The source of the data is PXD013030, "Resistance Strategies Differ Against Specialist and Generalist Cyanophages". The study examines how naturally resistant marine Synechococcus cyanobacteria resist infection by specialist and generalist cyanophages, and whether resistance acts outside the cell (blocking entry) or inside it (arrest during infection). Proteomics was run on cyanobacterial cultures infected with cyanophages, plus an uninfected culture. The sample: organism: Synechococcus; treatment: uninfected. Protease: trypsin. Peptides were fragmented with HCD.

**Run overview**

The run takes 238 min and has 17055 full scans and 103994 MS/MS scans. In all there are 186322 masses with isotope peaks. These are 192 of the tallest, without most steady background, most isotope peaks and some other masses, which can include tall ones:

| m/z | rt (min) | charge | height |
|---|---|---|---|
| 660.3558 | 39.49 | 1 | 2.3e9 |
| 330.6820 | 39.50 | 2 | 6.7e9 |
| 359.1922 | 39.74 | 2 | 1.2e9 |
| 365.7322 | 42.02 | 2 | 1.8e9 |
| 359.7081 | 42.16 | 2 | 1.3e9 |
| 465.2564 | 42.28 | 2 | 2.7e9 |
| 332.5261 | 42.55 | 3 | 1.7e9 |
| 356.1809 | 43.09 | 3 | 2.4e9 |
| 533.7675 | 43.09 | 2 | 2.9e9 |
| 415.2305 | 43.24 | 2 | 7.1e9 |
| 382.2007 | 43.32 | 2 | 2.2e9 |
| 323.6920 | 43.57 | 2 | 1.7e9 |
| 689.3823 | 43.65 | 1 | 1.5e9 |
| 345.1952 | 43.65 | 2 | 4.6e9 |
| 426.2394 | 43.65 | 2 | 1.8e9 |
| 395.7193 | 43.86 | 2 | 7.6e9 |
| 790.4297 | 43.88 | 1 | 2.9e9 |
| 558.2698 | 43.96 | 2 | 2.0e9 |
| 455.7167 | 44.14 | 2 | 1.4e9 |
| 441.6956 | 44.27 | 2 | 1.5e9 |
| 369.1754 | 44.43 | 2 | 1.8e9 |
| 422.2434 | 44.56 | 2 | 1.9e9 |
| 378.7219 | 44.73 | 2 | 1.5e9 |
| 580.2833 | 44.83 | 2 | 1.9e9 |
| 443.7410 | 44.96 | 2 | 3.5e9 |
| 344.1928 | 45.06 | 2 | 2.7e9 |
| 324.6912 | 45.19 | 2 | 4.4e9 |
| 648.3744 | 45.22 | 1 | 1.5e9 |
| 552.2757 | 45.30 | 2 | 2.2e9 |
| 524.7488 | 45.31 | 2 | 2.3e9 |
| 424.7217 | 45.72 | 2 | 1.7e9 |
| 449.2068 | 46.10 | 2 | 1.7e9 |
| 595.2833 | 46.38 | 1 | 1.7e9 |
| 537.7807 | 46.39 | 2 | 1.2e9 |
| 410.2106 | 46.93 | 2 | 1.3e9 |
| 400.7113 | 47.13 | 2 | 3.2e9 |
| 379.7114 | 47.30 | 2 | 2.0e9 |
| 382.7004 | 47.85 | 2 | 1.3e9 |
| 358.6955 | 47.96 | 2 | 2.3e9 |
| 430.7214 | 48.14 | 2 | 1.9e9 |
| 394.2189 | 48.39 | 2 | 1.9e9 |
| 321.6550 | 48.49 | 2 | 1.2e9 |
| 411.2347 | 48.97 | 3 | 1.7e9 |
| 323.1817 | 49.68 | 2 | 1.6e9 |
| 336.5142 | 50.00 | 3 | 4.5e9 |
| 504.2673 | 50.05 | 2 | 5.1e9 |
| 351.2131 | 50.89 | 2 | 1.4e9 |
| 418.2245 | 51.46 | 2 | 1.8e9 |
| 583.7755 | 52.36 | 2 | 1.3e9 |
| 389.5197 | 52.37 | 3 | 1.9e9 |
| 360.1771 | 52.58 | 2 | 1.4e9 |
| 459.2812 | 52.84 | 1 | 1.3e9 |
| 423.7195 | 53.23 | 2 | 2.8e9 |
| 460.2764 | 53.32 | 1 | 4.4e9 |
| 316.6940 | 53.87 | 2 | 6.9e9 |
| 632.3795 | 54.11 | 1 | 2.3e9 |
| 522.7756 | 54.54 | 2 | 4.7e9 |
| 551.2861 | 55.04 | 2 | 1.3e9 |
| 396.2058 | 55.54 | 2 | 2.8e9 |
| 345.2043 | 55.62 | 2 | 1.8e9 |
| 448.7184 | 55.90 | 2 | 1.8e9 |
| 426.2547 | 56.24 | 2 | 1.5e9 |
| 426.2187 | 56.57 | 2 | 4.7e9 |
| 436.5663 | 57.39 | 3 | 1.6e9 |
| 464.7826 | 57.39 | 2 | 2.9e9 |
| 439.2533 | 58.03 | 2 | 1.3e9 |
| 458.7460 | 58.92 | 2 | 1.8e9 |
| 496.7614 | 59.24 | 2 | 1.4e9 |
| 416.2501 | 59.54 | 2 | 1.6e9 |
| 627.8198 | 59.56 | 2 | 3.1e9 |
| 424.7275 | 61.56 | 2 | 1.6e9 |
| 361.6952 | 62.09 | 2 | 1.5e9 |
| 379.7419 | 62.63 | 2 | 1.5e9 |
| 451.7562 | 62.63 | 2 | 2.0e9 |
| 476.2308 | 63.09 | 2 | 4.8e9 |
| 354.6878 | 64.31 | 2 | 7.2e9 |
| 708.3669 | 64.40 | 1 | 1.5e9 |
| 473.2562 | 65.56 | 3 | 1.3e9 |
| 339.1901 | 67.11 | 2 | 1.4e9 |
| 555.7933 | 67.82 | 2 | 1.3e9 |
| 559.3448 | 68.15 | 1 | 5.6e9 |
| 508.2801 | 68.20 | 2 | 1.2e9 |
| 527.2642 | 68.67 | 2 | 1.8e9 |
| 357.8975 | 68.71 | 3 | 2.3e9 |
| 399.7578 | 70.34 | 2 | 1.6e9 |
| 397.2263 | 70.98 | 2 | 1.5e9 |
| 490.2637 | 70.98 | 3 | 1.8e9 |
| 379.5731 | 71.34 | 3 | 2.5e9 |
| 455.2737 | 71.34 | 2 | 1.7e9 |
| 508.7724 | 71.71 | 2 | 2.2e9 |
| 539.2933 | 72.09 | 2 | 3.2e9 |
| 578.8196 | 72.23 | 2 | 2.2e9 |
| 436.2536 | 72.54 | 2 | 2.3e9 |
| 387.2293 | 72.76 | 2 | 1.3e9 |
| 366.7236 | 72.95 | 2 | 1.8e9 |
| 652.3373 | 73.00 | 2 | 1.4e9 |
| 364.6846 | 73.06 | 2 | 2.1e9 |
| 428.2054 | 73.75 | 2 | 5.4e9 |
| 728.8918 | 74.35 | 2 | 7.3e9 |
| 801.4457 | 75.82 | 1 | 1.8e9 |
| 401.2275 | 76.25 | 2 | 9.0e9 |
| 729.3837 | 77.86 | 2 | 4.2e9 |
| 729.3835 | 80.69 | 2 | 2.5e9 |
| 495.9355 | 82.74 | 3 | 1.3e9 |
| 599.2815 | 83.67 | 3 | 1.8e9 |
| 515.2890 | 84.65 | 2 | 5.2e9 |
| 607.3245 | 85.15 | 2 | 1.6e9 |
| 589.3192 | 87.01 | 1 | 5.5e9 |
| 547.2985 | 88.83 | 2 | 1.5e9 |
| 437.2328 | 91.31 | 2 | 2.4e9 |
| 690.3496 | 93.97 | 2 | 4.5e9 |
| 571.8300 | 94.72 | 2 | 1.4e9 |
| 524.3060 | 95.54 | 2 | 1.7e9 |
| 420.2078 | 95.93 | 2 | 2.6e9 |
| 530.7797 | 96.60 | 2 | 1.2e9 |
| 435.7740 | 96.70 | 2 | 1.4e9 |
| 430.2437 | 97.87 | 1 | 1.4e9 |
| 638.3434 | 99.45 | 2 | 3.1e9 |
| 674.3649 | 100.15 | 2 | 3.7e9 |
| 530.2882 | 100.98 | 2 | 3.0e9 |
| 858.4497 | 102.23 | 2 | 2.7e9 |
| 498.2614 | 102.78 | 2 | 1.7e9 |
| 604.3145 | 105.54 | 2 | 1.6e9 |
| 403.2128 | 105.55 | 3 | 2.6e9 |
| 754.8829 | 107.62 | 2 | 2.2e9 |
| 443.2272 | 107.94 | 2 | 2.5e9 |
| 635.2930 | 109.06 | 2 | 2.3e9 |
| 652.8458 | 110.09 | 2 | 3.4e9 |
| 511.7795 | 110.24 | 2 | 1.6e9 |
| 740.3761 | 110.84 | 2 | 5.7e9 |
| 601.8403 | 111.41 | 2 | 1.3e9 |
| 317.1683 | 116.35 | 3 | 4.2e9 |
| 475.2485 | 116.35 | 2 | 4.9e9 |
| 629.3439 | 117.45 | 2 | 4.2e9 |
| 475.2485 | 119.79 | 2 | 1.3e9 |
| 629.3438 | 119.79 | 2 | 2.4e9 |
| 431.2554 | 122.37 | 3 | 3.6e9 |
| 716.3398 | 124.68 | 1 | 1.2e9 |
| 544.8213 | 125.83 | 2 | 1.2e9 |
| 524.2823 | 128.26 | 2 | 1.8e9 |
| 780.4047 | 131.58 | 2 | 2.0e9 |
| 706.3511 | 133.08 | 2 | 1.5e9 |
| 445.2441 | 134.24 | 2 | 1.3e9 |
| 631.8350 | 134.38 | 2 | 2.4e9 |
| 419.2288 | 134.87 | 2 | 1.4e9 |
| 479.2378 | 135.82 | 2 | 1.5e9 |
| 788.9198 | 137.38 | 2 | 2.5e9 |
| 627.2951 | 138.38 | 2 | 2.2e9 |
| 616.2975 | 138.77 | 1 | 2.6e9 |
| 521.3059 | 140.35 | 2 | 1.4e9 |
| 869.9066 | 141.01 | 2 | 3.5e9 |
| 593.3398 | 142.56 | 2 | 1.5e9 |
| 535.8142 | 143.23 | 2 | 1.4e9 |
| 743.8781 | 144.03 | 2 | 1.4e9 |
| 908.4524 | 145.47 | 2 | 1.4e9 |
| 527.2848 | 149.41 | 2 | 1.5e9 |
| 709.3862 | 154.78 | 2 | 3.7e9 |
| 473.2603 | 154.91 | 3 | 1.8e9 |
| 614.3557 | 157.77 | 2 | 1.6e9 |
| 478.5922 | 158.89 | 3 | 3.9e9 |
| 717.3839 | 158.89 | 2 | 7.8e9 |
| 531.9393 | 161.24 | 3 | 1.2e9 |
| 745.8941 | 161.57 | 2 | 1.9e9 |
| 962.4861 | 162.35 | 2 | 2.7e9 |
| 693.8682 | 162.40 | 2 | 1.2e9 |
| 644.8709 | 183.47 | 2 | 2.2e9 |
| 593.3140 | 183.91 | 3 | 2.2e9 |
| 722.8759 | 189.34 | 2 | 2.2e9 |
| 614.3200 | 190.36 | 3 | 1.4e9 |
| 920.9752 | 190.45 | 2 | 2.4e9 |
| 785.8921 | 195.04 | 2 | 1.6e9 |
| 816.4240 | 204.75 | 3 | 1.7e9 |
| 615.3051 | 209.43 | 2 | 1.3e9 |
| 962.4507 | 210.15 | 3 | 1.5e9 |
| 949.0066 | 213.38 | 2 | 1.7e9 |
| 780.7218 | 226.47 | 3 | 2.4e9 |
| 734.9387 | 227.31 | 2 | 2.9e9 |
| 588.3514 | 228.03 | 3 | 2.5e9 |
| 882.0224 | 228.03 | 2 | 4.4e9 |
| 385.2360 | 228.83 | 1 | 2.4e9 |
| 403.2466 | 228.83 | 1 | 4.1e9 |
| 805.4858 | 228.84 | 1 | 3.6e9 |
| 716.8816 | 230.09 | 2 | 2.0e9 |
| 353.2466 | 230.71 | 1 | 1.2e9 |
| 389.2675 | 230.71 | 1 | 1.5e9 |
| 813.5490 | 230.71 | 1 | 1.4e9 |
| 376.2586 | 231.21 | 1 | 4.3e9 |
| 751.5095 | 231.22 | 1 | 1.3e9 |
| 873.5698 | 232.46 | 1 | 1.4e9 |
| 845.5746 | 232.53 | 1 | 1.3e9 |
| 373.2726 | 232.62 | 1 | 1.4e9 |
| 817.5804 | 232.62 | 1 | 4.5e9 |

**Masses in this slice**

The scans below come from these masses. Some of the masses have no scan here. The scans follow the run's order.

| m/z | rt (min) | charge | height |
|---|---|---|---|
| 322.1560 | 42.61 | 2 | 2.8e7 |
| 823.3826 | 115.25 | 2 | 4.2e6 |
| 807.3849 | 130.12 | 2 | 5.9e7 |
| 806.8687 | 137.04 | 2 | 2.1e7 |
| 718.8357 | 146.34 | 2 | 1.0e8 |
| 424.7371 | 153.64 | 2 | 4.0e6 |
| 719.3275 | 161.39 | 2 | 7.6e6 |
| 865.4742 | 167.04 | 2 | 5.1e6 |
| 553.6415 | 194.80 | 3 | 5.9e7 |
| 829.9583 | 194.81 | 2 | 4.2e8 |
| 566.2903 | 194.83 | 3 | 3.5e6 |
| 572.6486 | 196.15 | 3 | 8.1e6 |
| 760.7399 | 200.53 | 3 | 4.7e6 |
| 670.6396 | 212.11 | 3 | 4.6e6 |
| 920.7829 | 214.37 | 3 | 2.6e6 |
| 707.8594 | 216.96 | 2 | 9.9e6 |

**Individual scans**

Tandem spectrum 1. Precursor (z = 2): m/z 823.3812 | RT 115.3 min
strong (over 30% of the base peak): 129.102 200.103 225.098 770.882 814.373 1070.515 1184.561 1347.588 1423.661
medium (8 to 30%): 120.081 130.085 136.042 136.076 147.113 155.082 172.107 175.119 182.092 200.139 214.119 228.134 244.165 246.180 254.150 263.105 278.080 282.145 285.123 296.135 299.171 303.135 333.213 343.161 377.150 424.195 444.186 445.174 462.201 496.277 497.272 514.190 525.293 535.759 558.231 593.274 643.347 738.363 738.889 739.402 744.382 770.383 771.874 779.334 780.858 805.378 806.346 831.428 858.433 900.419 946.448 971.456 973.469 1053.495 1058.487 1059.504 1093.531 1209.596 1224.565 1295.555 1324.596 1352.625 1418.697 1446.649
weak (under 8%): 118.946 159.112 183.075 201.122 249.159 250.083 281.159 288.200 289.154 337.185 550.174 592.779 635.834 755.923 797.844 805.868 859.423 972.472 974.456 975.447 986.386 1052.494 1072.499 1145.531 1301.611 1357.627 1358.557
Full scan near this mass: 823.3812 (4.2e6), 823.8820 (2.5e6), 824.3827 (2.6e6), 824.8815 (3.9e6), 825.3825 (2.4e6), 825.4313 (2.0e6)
Interpretation: QAVM(diox)NPDNTFYSVK, probability 90%
Peaks accounted for: 120.081 (immonium F), 129.102 (y1-H2O), 130.085 (y1-NH3), 136.076 (immonium Y), 147.113 (y1), 172.107 (a2), 182.092 (b2-H2O), 183.075 (b2-NH3), 200.103 (b2), 246.180 (y2), 250.083 (int M(diox)N-CO), 263.105 (int VM(diox)), 278.080 (int M(diox)N), 281.159 (b3-H2O), 282.145 (b3-NH3), 299.171 (b3), 333.213 (y3), 377.150 (int VM(diox)N), 444.186 (b4-H2O), 445.174 (b4-NH3), 462.201 (b4), 496.277 (y4), 535.759 (y9++), 558.231 (b5-H2O), 592.779 (y10++), 643.347 (y5), 744.382 (y6), 814.373 (prec-H2O++), 858.433 (y7), 973.469 (y8), 986.386 (b9-NH3), 1052.494 (y9-H2O), 1053.495 (y9-NH3), 1070.515 (y9), 1184.561 (y10), 1295.555 (b11-H2O), 1347.588 (y11), 1446.649 (y12)

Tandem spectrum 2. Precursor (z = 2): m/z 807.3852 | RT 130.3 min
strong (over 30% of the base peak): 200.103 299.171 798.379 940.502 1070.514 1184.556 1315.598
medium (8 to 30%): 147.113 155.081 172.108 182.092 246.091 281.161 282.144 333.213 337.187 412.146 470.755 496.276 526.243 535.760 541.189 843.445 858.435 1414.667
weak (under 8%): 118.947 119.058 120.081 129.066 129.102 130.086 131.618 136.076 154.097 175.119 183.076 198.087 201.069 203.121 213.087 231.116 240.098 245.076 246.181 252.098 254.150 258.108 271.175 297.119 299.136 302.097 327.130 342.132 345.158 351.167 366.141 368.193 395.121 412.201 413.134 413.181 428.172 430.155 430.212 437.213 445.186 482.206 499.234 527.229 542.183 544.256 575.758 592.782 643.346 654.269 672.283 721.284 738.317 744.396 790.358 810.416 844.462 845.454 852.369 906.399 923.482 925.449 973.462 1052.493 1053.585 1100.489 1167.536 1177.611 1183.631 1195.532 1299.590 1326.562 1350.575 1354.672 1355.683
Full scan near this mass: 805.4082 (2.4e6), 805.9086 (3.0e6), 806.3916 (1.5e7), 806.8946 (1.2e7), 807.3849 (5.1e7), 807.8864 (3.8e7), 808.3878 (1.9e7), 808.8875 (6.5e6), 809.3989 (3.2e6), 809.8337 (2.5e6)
Against scan 1, the neutral mass is about 31.99 Da lighter. Shared peaks include scan 1's y5, y6, y7, y8, y9, y9++, y10 and y10++. Moved by the same mass: scan 1's b4 to 430.212, y11 to 1315.598, y12 to 1414.667.
Interpretation: QAVMNPDNTFYSVK, probability 99%
Peaks accounted for: 120.081 (immonium F), 129.102 (y1-H2O), 130.086 (y1-NH3), 136.076 (immonium Y), 147.113 (y1), 172.108 (a2), 182.092 (b2-H2O), 183.076 (b2-NH3), 200.103 (b2), 203.121 (int VM-CO), 213.087 (int PD), 231.116 (int VM), 246.091 (int MN), 246.181 (y2), 271.175 (a3), 281.161 (b3-H2O), 282.144 (b3-NH3), 299.171 (b3), 327.130 (int NPD), 333.213 (y3), 345.158 (int VMN), 412.201 (b4-H2O), 413.181 (b4-NH3), 430.212 (b4), 496.276 (y4), 526.243 (b5-H2O), 527.229 (b5-NH3), 535.760 (y9++), 544.256 (b5), 592.782 (y10++), 643.346 (y5), 738.317 (b7-H2O), 744.396 (y6), 798.379 (prec-H2O++), 852.369 (b8-H2O), 858.435 (y7), 973.462 (y8), 1070.514 (y9), 1100.489 (b10-H2O), 1167.536 (y10-NH3), 1184.556 (y10), 1315.598 (y11), 1350.575 (b12-H2O), 1414.667 (y12)
Further peaks fit a co-eluting peptide: EQGDELPPGANMVVR (2+, m/z 806.39): 175.119 (y1), 258.108 (b2), 430.155 (b4), 672.283 (b6), 843.445 (y8), 940.502 (y9), 1053.585 (y10), 1354.672 (y13)

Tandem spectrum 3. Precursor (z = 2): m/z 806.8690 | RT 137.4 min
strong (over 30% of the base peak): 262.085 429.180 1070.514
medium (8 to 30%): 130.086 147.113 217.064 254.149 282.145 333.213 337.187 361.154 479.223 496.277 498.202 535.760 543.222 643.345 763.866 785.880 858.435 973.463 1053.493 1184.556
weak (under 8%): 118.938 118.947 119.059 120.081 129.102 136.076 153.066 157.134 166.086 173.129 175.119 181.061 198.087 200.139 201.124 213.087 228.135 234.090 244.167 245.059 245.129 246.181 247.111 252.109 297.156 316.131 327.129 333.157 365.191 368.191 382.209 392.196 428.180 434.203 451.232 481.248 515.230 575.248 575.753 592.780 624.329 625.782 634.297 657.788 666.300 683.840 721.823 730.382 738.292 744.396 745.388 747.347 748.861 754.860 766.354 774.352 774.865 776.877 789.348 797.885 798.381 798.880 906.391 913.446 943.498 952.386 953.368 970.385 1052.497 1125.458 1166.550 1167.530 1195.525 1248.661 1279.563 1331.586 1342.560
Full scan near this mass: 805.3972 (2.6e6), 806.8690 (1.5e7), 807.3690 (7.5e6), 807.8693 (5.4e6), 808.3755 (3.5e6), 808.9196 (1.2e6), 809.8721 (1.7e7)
Compared with scan 2, this peptide measures about 1.03 Da lighter. The peaks in common include scan 2's y5, y6, y7, y8, y9, y9++, y10 and y10++. Moved by the same mass: scan 2's b4 to 429.180, b5 to 543.222.
Interpretation: (pyro)-QAVM(ox)NPDNTFYSVK, probability 99%
Peaks accounted for: 120.081 (immonium F), 129.102 (y1-H2O), 130.086 (y1-NH3), 136.076 (immonium Y), 147.113 (y1), 213.087 (int PD), 234.090 (int M(ox)N-CO), 246.181 (y2), 247.111 (int VM(ox)), 254.149 (a3), 262.085 (int M(ox)N), 282.145 (b3), 327.129 (int NPD), 333.213 (y3), 361.154 (int VM(ox)N), 428.180 (int PDNT), 429.180 (b4), 479.223 (b5-CH4SO), 496.277 (y4), 515.230 (a5), 535.760 (y9++), 543.222 (b5), 575.248 (int PDNTF), 592.780 (y10++), 634.297 (y11-CH4SO++), 643.345 (y5), 657.788 (y11-NH3++), 666.300 (y11++), 744.396 (y6), 774.865 (prec-CH4SO++), 858.435 (y7), 906.391 (b9-CH4SO), 952.386 (b9-H2O), 953.368 (b9-NH3), 970.385 (b9), 973.463 (y8), 1052.497 (y9-H2O), 1053.493 (y9-NH3), 1070.514 (y9), 1166.550 (y10-H2O), 1167.530 (y10-NH3), 1184.556 (y10), 1331.586 (y11)

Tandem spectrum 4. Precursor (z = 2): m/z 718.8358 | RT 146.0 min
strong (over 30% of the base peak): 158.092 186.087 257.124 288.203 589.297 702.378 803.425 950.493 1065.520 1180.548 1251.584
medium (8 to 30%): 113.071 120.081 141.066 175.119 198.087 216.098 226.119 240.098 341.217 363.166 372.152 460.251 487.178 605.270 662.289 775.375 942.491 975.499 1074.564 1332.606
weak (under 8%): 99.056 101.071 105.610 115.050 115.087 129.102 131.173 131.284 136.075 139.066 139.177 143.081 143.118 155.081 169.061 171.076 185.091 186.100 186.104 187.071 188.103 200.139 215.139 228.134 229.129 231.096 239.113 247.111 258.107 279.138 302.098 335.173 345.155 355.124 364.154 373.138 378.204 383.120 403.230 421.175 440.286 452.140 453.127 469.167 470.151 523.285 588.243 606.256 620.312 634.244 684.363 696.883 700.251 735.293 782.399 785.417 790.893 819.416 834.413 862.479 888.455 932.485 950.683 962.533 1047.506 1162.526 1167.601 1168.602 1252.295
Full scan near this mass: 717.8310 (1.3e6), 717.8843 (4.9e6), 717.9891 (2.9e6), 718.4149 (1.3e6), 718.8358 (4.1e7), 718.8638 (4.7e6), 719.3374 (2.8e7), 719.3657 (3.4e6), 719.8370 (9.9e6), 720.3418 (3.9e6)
Interpretation: NAADDFTLEGDLR, probability 99%
Peaks accounted for: 115.087 (int AA-CO), 120.081 (immonium F), 143.081 (int AA), 158.092 (a2), 169.061 (b2-NH3), 175.119 (y1), 186.087 (b2), 187.071 (int AD), 215.139 (int TL), 229.129 (a3), 239.113 (b3-H2O), 240.098 (b3-NH3), 257.124 (b3), 258.107 (int AAD), 288.203 (y2), 302.098 (int ADD), 355.124 (b4-NH3), 372.152 (b4), 373.138 (int AADD), 403.230 (y3), 460.251 (y4), 469.167 (b5-H2O), 470.151 (b5-NH3), 487.178 (b5), 589.297 (y5), 634.244 (b6), 684.363 (y6-H2O), 702.378 (y6), 735.293 (b7), 785.417 (y7-H2O), 803.425 (y7), 932.485 (y8-H2O), 950.493 (y8), 1047.506 (y9-H2O), 1065.520 (y9), 1162.526 (y10-H2O), 1180.548 (y10), 1251.584 (y11)

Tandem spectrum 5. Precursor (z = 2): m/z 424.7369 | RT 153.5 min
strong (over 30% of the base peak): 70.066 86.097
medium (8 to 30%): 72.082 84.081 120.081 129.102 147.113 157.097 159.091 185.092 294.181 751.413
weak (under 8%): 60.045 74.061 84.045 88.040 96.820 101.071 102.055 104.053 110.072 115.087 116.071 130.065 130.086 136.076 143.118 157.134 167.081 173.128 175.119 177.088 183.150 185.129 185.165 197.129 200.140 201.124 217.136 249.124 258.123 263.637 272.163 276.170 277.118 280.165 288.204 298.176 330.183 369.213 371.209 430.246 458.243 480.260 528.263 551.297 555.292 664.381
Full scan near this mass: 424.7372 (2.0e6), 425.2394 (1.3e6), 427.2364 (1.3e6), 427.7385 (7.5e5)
Interpretation: PSLAWFK, probability 99%
Peaks accounted for: 60.045 (immonium S), 70.066 (immonium P), 84.081 (immonium K-NH3), 86.097 (immonium L/I), 120.081 (immonium F), 129.102 (y1-H2O), 130.086 (y1-NH3), 147.113 (y1), 157.097 (a2), 157.134 (int LA-CO), 159.091 (immonium W), 167.081 (b2-H2O), 173.128 (int SL-CO), 185.092 (b2), 185.129 (int LA), 201.124 (int SL), 258.123 (int AW), 276.170 (y2-H2O), 280.165 (b3-H2O), 294.181 (y2), 298.176 (b3), 369.213 (b4), 371.209 (int LAW), 480.260 (y3), 551.297 (y4), 555.292 (b5), 664.381 (y5), 751.413 (y6)

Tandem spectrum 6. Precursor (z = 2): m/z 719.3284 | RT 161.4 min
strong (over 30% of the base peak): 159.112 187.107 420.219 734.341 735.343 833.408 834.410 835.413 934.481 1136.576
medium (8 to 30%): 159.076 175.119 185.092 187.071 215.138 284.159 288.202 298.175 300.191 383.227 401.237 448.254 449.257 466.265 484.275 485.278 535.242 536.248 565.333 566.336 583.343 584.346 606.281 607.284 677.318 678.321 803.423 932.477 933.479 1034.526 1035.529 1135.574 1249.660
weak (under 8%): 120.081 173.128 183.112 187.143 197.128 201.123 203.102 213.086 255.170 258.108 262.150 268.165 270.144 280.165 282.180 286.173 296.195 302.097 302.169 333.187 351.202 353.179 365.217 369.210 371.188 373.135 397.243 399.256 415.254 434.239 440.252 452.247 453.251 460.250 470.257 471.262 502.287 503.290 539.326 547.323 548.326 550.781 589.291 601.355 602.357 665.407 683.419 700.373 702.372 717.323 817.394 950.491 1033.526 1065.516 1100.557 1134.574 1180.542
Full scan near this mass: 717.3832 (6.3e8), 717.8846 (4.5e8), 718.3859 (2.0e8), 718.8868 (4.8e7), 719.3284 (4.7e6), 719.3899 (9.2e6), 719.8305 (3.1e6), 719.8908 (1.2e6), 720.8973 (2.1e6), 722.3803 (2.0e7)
Against scan 4, the neutral mass is about 0.99 Da heavier. The peaks in common include scan 4's y2, y4, y5, y6, y7, y8, y9 and y10. Moved by the same mass: scan 4's b2 to 187.071, b3 to 258.108, b4 to 373.135.
Interpretation: N(deam)AADDFTLEGDLR, probability 90%
Peaks accounted for: 120.081 (immonium F), 159.076 (a2), 175.119 (y1), 187.071 (b2), 258.108 (b3), 288.202 (y2), 373.135 (b4), 460.250 (y4), 589.291 (y5), 702.372 (y6), 803.423 (y7), 932.477 (y8-H2O), 950.491 (y8), 1065.516 (y9), 1180.542 (y10)

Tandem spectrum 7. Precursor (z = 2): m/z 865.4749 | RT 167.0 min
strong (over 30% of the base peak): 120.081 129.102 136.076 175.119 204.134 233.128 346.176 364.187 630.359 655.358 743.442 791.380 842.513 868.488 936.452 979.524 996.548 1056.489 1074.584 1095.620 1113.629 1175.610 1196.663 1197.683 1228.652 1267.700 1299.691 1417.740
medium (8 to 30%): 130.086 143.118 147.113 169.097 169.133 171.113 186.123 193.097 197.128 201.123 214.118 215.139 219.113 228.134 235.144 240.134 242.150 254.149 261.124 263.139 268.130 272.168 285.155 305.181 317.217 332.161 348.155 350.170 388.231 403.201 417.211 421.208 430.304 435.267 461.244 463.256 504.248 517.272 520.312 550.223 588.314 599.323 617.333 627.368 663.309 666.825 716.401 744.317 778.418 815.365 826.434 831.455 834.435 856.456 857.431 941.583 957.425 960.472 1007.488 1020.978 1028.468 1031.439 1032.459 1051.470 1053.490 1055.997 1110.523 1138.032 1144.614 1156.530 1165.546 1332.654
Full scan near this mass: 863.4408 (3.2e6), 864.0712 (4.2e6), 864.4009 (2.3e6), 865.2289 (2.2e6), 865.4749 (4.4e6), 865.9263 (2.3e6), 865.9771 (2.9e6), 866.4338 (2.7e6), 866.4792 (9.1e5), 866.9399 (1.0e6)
Interpretation: LSYVATVQGN(-nh3)GNLLIGK, probability 40% / LSYVATVQGNGN(-nh3)LLIGK, probability 35% / none of these, probability 25%
Localization is not certain.
Peaks accounted for under the best match: 129.102 (y1-H2O), 130.086 (y1-NH3), 136.076 (immonium Y), 147.113 (y1), 186.123 (y2-H2O), 201.123 (b2), 204.134 (y2), 285.155 (int VQG), 317.217 (y3), 332.161 (int SYV-H2O), 346.176 (b3-H2O), 350.170 (int SYV), 364.187 (b3), 421.208 (int SYVA), 430.304 (y4), 463.256 (b4), 617.333 (b6-H2O), 716.401 (b7-H2O), 868.488 (y9), 979.524 (y10-NH3), 996.548 (y10), 1095.620 (y11), 1196.663 (y12), 1267.700 (y13)

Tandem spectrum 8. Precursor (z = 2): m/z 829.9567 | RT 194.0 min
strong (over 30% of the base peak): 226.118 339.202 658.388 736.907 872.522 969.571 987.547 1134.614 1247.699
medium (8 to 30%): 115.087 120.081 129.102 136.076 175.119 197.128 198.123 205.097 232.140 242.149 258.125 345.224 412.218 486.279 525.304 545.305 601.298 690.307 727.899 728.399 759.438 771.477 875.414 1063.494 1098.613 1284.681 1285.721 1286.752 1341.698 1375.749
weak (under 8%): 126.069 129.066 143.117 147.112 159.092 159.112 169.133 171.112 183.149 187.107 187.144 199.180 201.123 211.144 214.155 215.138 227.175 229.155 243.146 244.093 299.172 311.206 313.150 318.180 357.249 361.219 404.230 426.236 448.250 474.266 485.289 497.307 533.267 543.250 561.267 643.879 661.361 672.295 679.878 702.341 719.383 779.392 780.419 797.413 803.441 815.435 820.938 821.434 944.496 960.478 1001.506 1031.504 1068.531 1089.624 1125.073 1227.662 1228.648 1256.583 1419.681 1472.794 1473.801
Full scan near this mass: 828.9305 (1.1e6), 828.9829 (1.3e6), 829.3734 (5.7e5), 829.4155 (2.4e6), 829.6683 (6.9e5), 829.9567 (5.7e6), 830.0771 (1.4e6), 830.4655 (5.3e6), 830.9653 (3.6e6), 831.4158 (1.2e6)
Interpretation: VSPQLFDTLPLSSVR, probability 99%
Peaks accounted for: 120.081 (immonium F), 159.112 (a2), 175.119 (y1), 183.149 (int LP-CO), 187.107 (b2), 187.144 (int TL-CO), 197.128 (int TL-H2O), 198.123 (int PQ-CO), 201.123 (int LS), 211.144 (int LP), 214.155 (int QL-CO), 215.138 (int TL), 226.118 (int PQ), 242.149 (int QL), 313.150 (int SPQ), 339.202 (int PQL), 361.219 (y3), 412.218 (b4), 426.236 (int SPQL), 448.250 (y4), 497.307 (a5), 525.304 (b5), 601.298 (int PQLFD), 658.388 (y6), 702.341 (int PQLFDT), 727.899 (y13-H2O++), 728.399 (y13-NH3++), 736.907 (y13++), 771.477 (y7), 780.419 (y14++), 872.522 (y8), 987.547 (y9), 1134.614 (y10), 1247.699 (y11), 1375.749 (y12)

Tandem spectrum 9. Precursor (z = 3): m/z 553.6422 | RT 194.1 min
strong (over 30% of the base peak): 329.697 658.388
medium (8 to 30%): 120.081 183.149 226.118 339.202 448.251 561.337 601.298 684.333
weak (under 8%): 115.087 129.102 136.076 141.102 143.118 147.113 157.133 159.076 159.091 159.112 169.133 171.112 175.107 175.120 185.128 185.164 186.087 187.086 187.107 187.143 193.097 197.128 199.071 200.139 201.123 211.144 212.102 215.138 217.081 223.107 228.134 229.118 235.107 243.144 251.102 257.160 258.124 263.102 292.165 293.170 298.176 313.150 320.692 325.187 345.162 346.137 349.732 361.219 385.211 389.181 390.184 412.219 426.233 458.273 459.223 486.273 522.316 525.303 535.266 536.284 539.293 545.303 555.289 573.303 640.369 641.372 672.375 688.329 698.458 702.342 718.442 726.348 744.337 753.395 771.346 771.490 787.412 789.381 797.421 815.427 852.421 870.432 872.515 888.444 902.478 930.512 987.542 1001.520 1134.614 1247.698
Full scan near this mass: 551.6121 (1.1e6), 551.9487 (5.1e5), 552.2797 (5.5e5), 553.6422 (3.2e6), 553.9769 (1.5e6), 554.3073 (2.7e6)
Same neutral mass as scan 8, at another charge and at about the same time. Recurring here: that scan's y1, y3, y4, y6, y8, y9, y10 and y11.
Interpretation: VSPQLFDTLPLSSVR, probability 99%
Peaks accounted for: 120.081 (immonium F), 159.112 (a2), 175.120 (y1), 183.149 (int LP-CO), 187.107 (b2), 187.143 (int TL-CO), 197.128 (int TL-H2O), 199.071 (int DT-H2O), 201.123 (int LS), 211.144 (int LP), 215.138 (int TL), 217.081 (int DT), 226.118 (int PQ), 235.107 (int FD-CO), 257.160 (y2-NH3), 263.102 (int FD), 298.176 (int PLS), 313.150 (int SPQ), 320.692 (y6-H2O++), 329.697 (y6++), 339.202 (int PQL), 361.219 (y3), 385.211 (int PLSS), 412.219 (b4), 426.233 (int SPQL), 448.251 (y4), 486.273 (int PQLF), 525.303 (b5), 561.337 (y5), 601.298 (int PQLFD), 658.388 (y6), 672.375 (b6), 702.342 (int PQLFDT), 870.432 (b8-H2O), 872.515 (y8), 888.444 (b8), 987.542 (y9), 1001.520 (b9), 1134.614 (y10), 1247.698 (y11)

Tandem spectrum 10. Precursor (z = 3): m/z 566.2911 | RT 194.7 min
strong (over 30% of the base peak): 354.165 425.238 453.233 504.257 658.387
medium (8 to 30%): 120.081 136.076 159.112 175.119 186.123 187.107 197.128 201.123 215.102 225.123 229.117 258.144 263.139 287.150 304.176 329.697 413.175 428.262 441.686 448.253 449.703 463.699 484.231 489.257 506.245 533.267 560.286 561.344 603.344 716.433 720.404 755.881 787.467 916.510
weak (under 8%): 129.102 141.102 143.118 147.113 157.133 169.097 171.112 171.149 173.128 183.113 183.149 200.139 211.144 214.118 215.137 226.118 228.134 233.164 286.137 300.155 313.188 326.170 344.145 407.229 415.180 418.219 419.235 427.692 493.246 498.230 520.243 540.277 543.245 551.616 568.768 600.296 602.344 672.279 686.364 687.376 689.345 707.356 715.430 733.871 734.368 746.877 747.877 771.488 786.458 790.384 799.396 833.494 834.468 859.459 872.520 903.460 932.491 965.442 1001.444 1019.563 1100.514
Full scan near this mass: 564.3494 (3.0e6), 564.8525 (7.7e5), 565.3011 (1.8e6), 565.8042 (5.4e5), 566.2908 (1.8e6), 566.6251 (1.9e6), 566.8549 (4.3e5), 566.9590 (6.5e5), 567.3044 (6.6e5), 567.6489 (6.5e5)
Against scan 9, the neutral mass is about 37.95 Da heavier. Recurring here: scan 9's b2, y1, y4, y6, y6++ and y8.
Interpretation: VSPQLFDTLPLSSVR + a calcium ion in place of two protons (+37.947 Da) (site open), probability 90%
Peaks accounted for: 120.081 (immonium F), 159.112 (a2), 169.097 (b2-H2O), 175.119 (y1), 187.107 (b2), 329.697 (y6++), 448.253 (y4), 504.257 (y13+++), 533.267 (y14+++), 560.286 (prec-H2O+++), 658.387 (y6), 707.356 (y12++), 746.877 (y13-H2O++), 755.881 (y13++), 799.396 (y14++), 872.520 (y8)

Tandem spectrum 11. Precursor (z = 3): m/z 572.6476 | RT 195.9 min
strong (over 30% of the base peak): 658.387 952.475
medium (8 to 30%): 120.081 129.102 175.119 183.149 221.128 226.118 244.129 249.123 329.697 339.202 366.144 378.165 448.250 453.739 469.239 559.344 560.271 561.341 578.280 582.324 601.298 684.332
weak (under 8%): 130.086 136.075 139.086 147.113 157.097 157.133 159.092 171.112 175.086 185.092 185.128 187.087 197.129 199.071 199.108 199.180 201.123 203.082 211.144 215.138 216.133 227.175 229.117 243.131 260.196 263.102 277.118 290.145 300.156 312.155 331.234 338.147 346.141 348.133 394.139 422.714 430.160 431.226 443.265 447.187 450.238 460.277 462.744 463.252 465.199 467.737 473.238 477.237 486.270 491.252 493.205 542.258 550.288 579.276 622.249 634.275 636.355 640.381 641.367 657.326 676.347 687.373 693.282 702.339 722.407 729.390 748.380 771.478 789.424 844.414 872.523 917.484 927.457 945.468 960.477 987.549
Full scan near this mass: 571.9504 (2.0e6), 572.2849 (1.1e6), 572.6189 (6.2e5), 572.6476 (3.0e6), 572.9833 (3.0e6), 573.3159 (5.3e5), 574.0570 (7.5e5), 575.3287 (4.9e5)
Against scan 9, this peptide measures about 57.02 Da heavier. The peaks in common include that scan's y1, y4, y5, y6, y6++, y8 and y9. Shifted by that mass: that scan's b2 to 244.129, b4 to 469.239, b5 to 582.324, b6 to 729.390, b8 to 945.468.
Interpretation: (cam)-VSPQLFDTLPLSSVR, probability 90%
Peaks accounted for: 120.081 (immonium F), 129.102 (a1), 157.097 (b1), 175.119 (y1), 183.149 (int LP-CO), 185.092 (int SP), 197.129 (int TL-H2O), 201.123 (int LS), 211.144 (int LP), 215.138 (int TL), 216.133 (a2), 226.118 (b2-H2O), 244.129 (b2), 263.102 (int FD), 329.697 (y6++), 339.202 (int PQL), 431.226 (y4-NH3), 448.250 (y4), 469.239 (b4), 477.237 (int LFDT), 486.270 (int PQLF), 561.341 (y5), 582.324 (b5), 601.298 (int PQLFD), 640.381 (y6-H2O), 641.367 (y6-NH3), 658.387 (y6), 729.390 (b6), 771.478 (y7), 844.414 (b7), 872.523 (y8), 927.457 (b8-H2O), 945.468 (b8), 987.549 (y9)

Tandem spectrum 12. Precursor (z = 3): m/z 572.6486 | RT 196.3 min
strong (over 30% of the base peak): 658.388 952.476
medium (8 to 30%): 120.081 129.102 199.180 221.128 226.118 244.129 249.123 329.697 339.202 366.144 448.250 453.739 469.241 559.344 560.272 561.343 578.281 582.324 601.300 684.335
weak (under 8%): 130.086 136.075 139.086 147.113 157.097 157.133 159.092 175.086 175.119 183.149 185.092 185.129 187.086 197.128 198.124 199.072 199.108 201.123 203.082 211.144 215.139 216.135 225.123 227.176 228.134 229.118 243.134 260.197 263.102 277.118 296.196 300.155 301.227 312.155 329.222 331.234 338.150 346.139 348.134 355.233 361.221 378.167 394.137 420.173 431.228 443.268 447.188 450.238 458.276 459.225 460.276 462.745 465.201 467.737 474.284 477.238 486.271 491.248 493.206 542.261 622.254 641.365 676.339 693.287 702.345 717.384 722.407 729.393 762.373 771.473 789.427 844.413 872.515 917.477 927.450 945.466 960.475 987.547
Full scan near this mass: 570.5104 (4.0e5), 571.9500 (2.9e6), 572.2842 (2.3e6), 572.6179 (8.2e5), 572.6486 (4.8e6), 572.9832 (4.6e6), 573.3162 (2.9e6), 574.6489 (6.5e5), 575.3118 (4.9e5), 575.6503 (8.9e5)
The same precursor as scan 11 and at about the same time. Recurring here: scan 11's b8, y1, y4, y6, y6++, y7, y8 and y9.
Interpretation: (cam)-VSPQLFDTLPLSSVR, probability 90%
Peaks accounted for: 120.081 (immonium F), 129.102 (a1), 157.097 (b1), 175.119 (y1), 183.149 (int LP-CO), 185.092 (int SP), 197.128 (int TL-H2O), 201.123 (int LS), 211.144 (int LP), 215.139 (int TL), 216.135 (a2), 226.118 (b2-H2O), 244.129 (b2), 263.102 (int FD), 329.697 (y6++), 339.202 (int PQL), 361.221 (y3), 431.228 (y4-NH3), 448.250 (y4), 469.241 (b4), 477.238 (int LFDT), 486.271 (int PQLF), 582.324 (b5), 601.300 (int PQLFD), 641.365 (y6-NH3), 658.388 (y6), 702.345 (int PQLFDT), 729.393 (b6), 771.473 (y7), 844.413 (b7), 872.515 (y8), 917.477 (a8), 927.450 (b8-H2O), 945.466 (b8), 987.547 (y9)

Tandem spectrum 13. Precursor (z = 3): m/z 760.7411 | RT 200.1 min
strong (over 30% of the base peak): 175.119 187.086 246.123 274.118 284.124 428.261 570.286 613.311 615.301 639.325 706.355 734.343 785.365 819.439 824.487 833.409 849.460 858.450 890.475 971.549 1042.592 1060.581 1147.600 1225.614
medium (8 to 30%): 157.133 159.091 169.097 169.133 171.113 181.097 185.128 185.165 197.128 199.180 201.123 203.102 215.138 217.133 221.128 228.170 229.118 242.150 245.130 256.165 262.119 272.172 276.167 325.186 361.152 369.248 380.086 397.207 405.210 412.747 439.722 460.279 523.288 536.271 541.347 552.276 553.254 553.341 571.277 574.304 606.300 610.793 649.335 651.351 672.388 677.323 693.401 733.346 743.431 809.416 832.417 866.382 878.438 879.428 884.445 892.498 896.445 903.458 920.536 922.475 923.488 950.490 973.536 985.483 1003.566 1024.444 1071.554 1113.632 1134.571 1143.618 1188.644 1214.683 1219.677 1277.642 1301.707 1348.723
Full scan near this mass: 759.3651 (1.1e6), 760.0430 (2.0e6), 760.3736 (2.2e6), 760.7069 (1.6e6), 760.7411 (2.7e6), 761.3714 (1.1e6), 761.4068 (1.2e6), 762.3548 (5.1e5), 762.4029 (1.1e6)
Interpretation: PVSNTAPAASPVQGIALGMIETR, probability 99%
Peaks accounted for: 169.133 (a2), 175.119 (y1), 197.128 (b2), 242.150 (int GIA), 256.165 (a3), 276.167 (y2), 325.186 (int PVQ), 405.210 (y3), 523.288 (int PAASPV), 552.276 (b6-H2O), 570.286 (b6), 649.335 (y5), 706.355 (y6), 809.416 (b9), 819.439 (y7), 878.438 (b10-H2O), 879.428 (b10-NH3), 890.475 (y8), 896.445 (b10), 1003.566 (y9), 1060.581 (y10), 1188.644 (y11), 1277.642 (b14)

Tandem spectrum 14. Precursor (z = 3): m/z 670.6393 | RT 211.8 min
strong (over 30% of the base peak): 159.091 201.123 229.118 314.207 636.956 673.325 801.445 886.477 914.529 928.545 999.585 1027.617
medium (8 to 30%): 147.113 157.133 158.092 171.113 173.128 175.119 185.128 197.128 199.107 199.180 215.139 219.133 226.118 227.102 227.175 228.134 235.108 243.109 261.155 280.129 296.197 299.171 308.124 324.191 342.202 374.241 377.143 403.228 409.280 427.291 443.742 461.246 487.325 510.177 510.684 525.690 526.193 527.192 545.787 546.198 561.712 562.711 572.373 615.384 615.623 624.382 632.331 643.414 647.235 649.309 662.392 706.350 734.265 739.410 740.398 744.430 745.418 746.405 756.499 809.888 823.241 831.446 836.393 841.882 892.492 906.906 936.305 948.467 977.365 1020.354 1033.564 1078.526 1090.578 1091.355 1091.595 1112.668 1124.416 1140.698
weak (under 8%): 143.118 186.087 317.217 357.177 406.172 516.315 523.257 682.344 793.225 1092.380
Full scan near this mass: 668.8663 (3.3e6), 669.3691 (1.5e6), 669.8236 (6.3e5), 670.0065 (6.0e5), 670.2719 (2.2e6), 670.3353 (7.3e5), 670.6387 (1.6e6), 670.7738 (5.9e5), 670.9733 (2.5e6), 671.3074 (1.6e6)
Interpretation: TPEGM(ox)DSWGFFDHLLNK, probability 99%
Peaks accounted for: 147.113 (y1), 159.091 (immonium W), 171.113 (a2), 199.107 (b2), 261.155 (y2), 374.241 (y3), 443.742 (y7++), 487.325 (y4), 545.787 (y9++), 624.382 (y5), 636.956 (y16+++), 647.235 (b6), 649.309 (prec-CH4SO+++), 682.344 (y11++), 734.265 (b7), 739.410 (y6), 809.888 (y14-CH4SO++), 841.882 (y14++), 886.477 (y7), 977.365 (b9), 1090.578 (y9)

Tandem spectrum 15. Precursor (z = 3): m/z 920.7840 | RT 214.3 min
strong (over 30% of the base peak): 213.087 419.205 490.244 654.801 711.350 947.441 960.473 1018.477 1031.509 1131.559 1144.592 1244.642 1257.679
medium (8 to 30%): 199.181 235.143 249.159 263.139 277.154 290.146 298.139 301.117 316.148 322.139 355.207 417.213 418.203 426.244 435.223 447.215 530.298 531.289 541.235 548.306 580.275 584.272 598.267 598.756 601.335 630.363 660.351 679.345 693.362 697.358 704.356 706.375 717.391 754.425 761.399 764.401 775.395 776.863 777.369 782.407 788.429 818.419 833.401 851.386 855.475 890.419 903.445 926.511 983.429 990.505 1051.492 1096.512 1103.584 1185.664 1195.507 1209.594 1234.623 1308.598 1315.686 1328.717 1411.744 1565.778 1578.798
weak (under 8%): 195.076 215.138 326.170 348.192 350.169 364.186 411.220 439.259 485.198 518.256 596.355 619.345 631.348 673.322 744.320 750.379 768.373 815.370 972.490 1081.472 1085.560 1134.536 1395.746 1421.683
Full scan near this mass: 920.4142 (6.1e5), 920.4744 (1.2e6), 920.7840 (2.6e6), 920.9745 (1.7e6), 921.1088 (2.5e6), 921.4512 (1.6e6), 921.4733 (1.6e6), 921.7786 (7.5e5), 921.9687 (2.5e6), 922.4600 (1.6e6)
Interpretation: EYRVDGLDGFELGGSITVGDFEAGQK isolated at M+1, probability 30% / none of these, probability 70%
Peaks accounted for: 417.213 (b7++), 679.345 (y6), 833.401 (b7), 851.386 (y8), 1051.492 (y10), 1134.536 (b10-H2O)

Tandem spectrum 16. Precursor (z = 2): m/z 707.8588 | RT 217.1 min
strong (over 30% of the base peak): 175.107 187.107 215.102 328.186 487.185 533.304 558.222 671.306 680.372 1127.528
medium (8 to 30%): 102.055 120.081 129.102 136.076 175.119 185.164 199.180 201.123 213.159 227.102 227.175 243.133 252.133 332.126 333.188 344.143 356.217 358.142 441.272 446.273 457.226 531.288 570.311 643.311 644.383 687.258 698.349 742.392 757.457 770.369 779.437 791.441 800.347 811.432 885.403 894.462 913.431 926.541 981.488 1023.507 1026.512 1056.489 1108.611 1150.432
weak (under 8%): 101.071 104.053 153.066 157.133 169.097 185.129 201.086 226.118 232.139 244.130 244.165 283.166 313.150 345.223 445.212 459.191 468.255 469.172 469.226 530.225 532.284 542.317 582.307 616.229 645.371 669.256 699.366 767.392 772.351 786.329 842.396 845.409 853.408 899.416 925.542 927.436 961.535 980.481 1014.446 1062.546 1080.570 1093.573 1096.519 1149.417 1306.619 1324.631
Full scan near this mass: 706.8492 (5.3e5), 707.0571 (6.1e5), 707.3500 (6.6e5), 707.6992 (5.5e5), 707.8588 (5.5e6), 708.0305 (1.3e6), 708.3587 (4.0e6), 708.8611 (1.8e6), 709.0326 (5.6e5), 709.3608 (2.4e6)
Interpretation: DVLLEPEMEAIVG, probability 99%
Peaks accounted for: 102.055 (immonium E), 104.053 (immonium M), 175.107 (y2), 187.107 (a2), 215.102 (b2), 328.186 (b3), 332.126 (int MEA), 356.217 (int LLE), 358.142 (int PEM), 441.272 (b4), 445.212 (int MEAI), 469.226 (int LEPE), 487.185 (int EPEM), 542.317 (a5), 558.222 (int PEMEA), 570.311 (b5), 671.306 (int PEMEAI), 845.409 (y8), 927.436 (b8), 1056.489 (b9), 1127.528 (b10)

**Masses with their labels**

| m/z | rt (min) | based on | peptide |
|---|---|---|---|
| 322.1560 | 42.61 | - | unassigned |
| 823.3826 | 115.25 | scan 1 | QAVM(diox)NPDNTFYSVK |
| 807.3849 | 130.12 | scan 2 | QAVMNPDNTFYSVK |
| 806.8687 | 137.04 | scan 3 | (pyro)-QAVM(ox)NPDNTFYSVK |
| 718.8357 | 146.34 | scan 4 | NAADDFTLEGDLR |
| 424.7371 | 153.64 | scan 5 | PSLAWFK |
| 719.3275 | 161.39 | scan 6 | N(deam)AADDFTLEGDLR |
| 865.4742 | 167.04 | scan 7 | LSYVATVQGN(-nh3)GNLLIGK (only a guess) |
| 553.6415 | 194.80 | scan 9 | VSPQLFDTLPLSSVR |
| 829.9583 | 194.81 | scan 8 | VSPQLFDTLPLSSVR |
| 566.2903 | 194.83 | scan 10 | VSPQLFDTLPLSSVR with a calcium ion in place of two protons (+37.947 Da) (unlocalised) |
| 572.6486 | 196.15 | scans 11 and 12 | (cam)-VSPQLFDTLPLSSVR |
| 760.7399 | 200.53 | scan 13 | PVSNTAPAASPVQGIALGMIETR |
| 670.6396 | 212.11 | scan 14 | TPEGM(ox)DSWGFFDHLLNK |
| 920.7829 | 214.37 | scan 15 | EYRVDGLDGFELGGSITVGDFEAGQK isolated at M+1 (only a guess) |
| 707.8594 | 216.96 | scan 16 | DVLLEPEMEAIVG |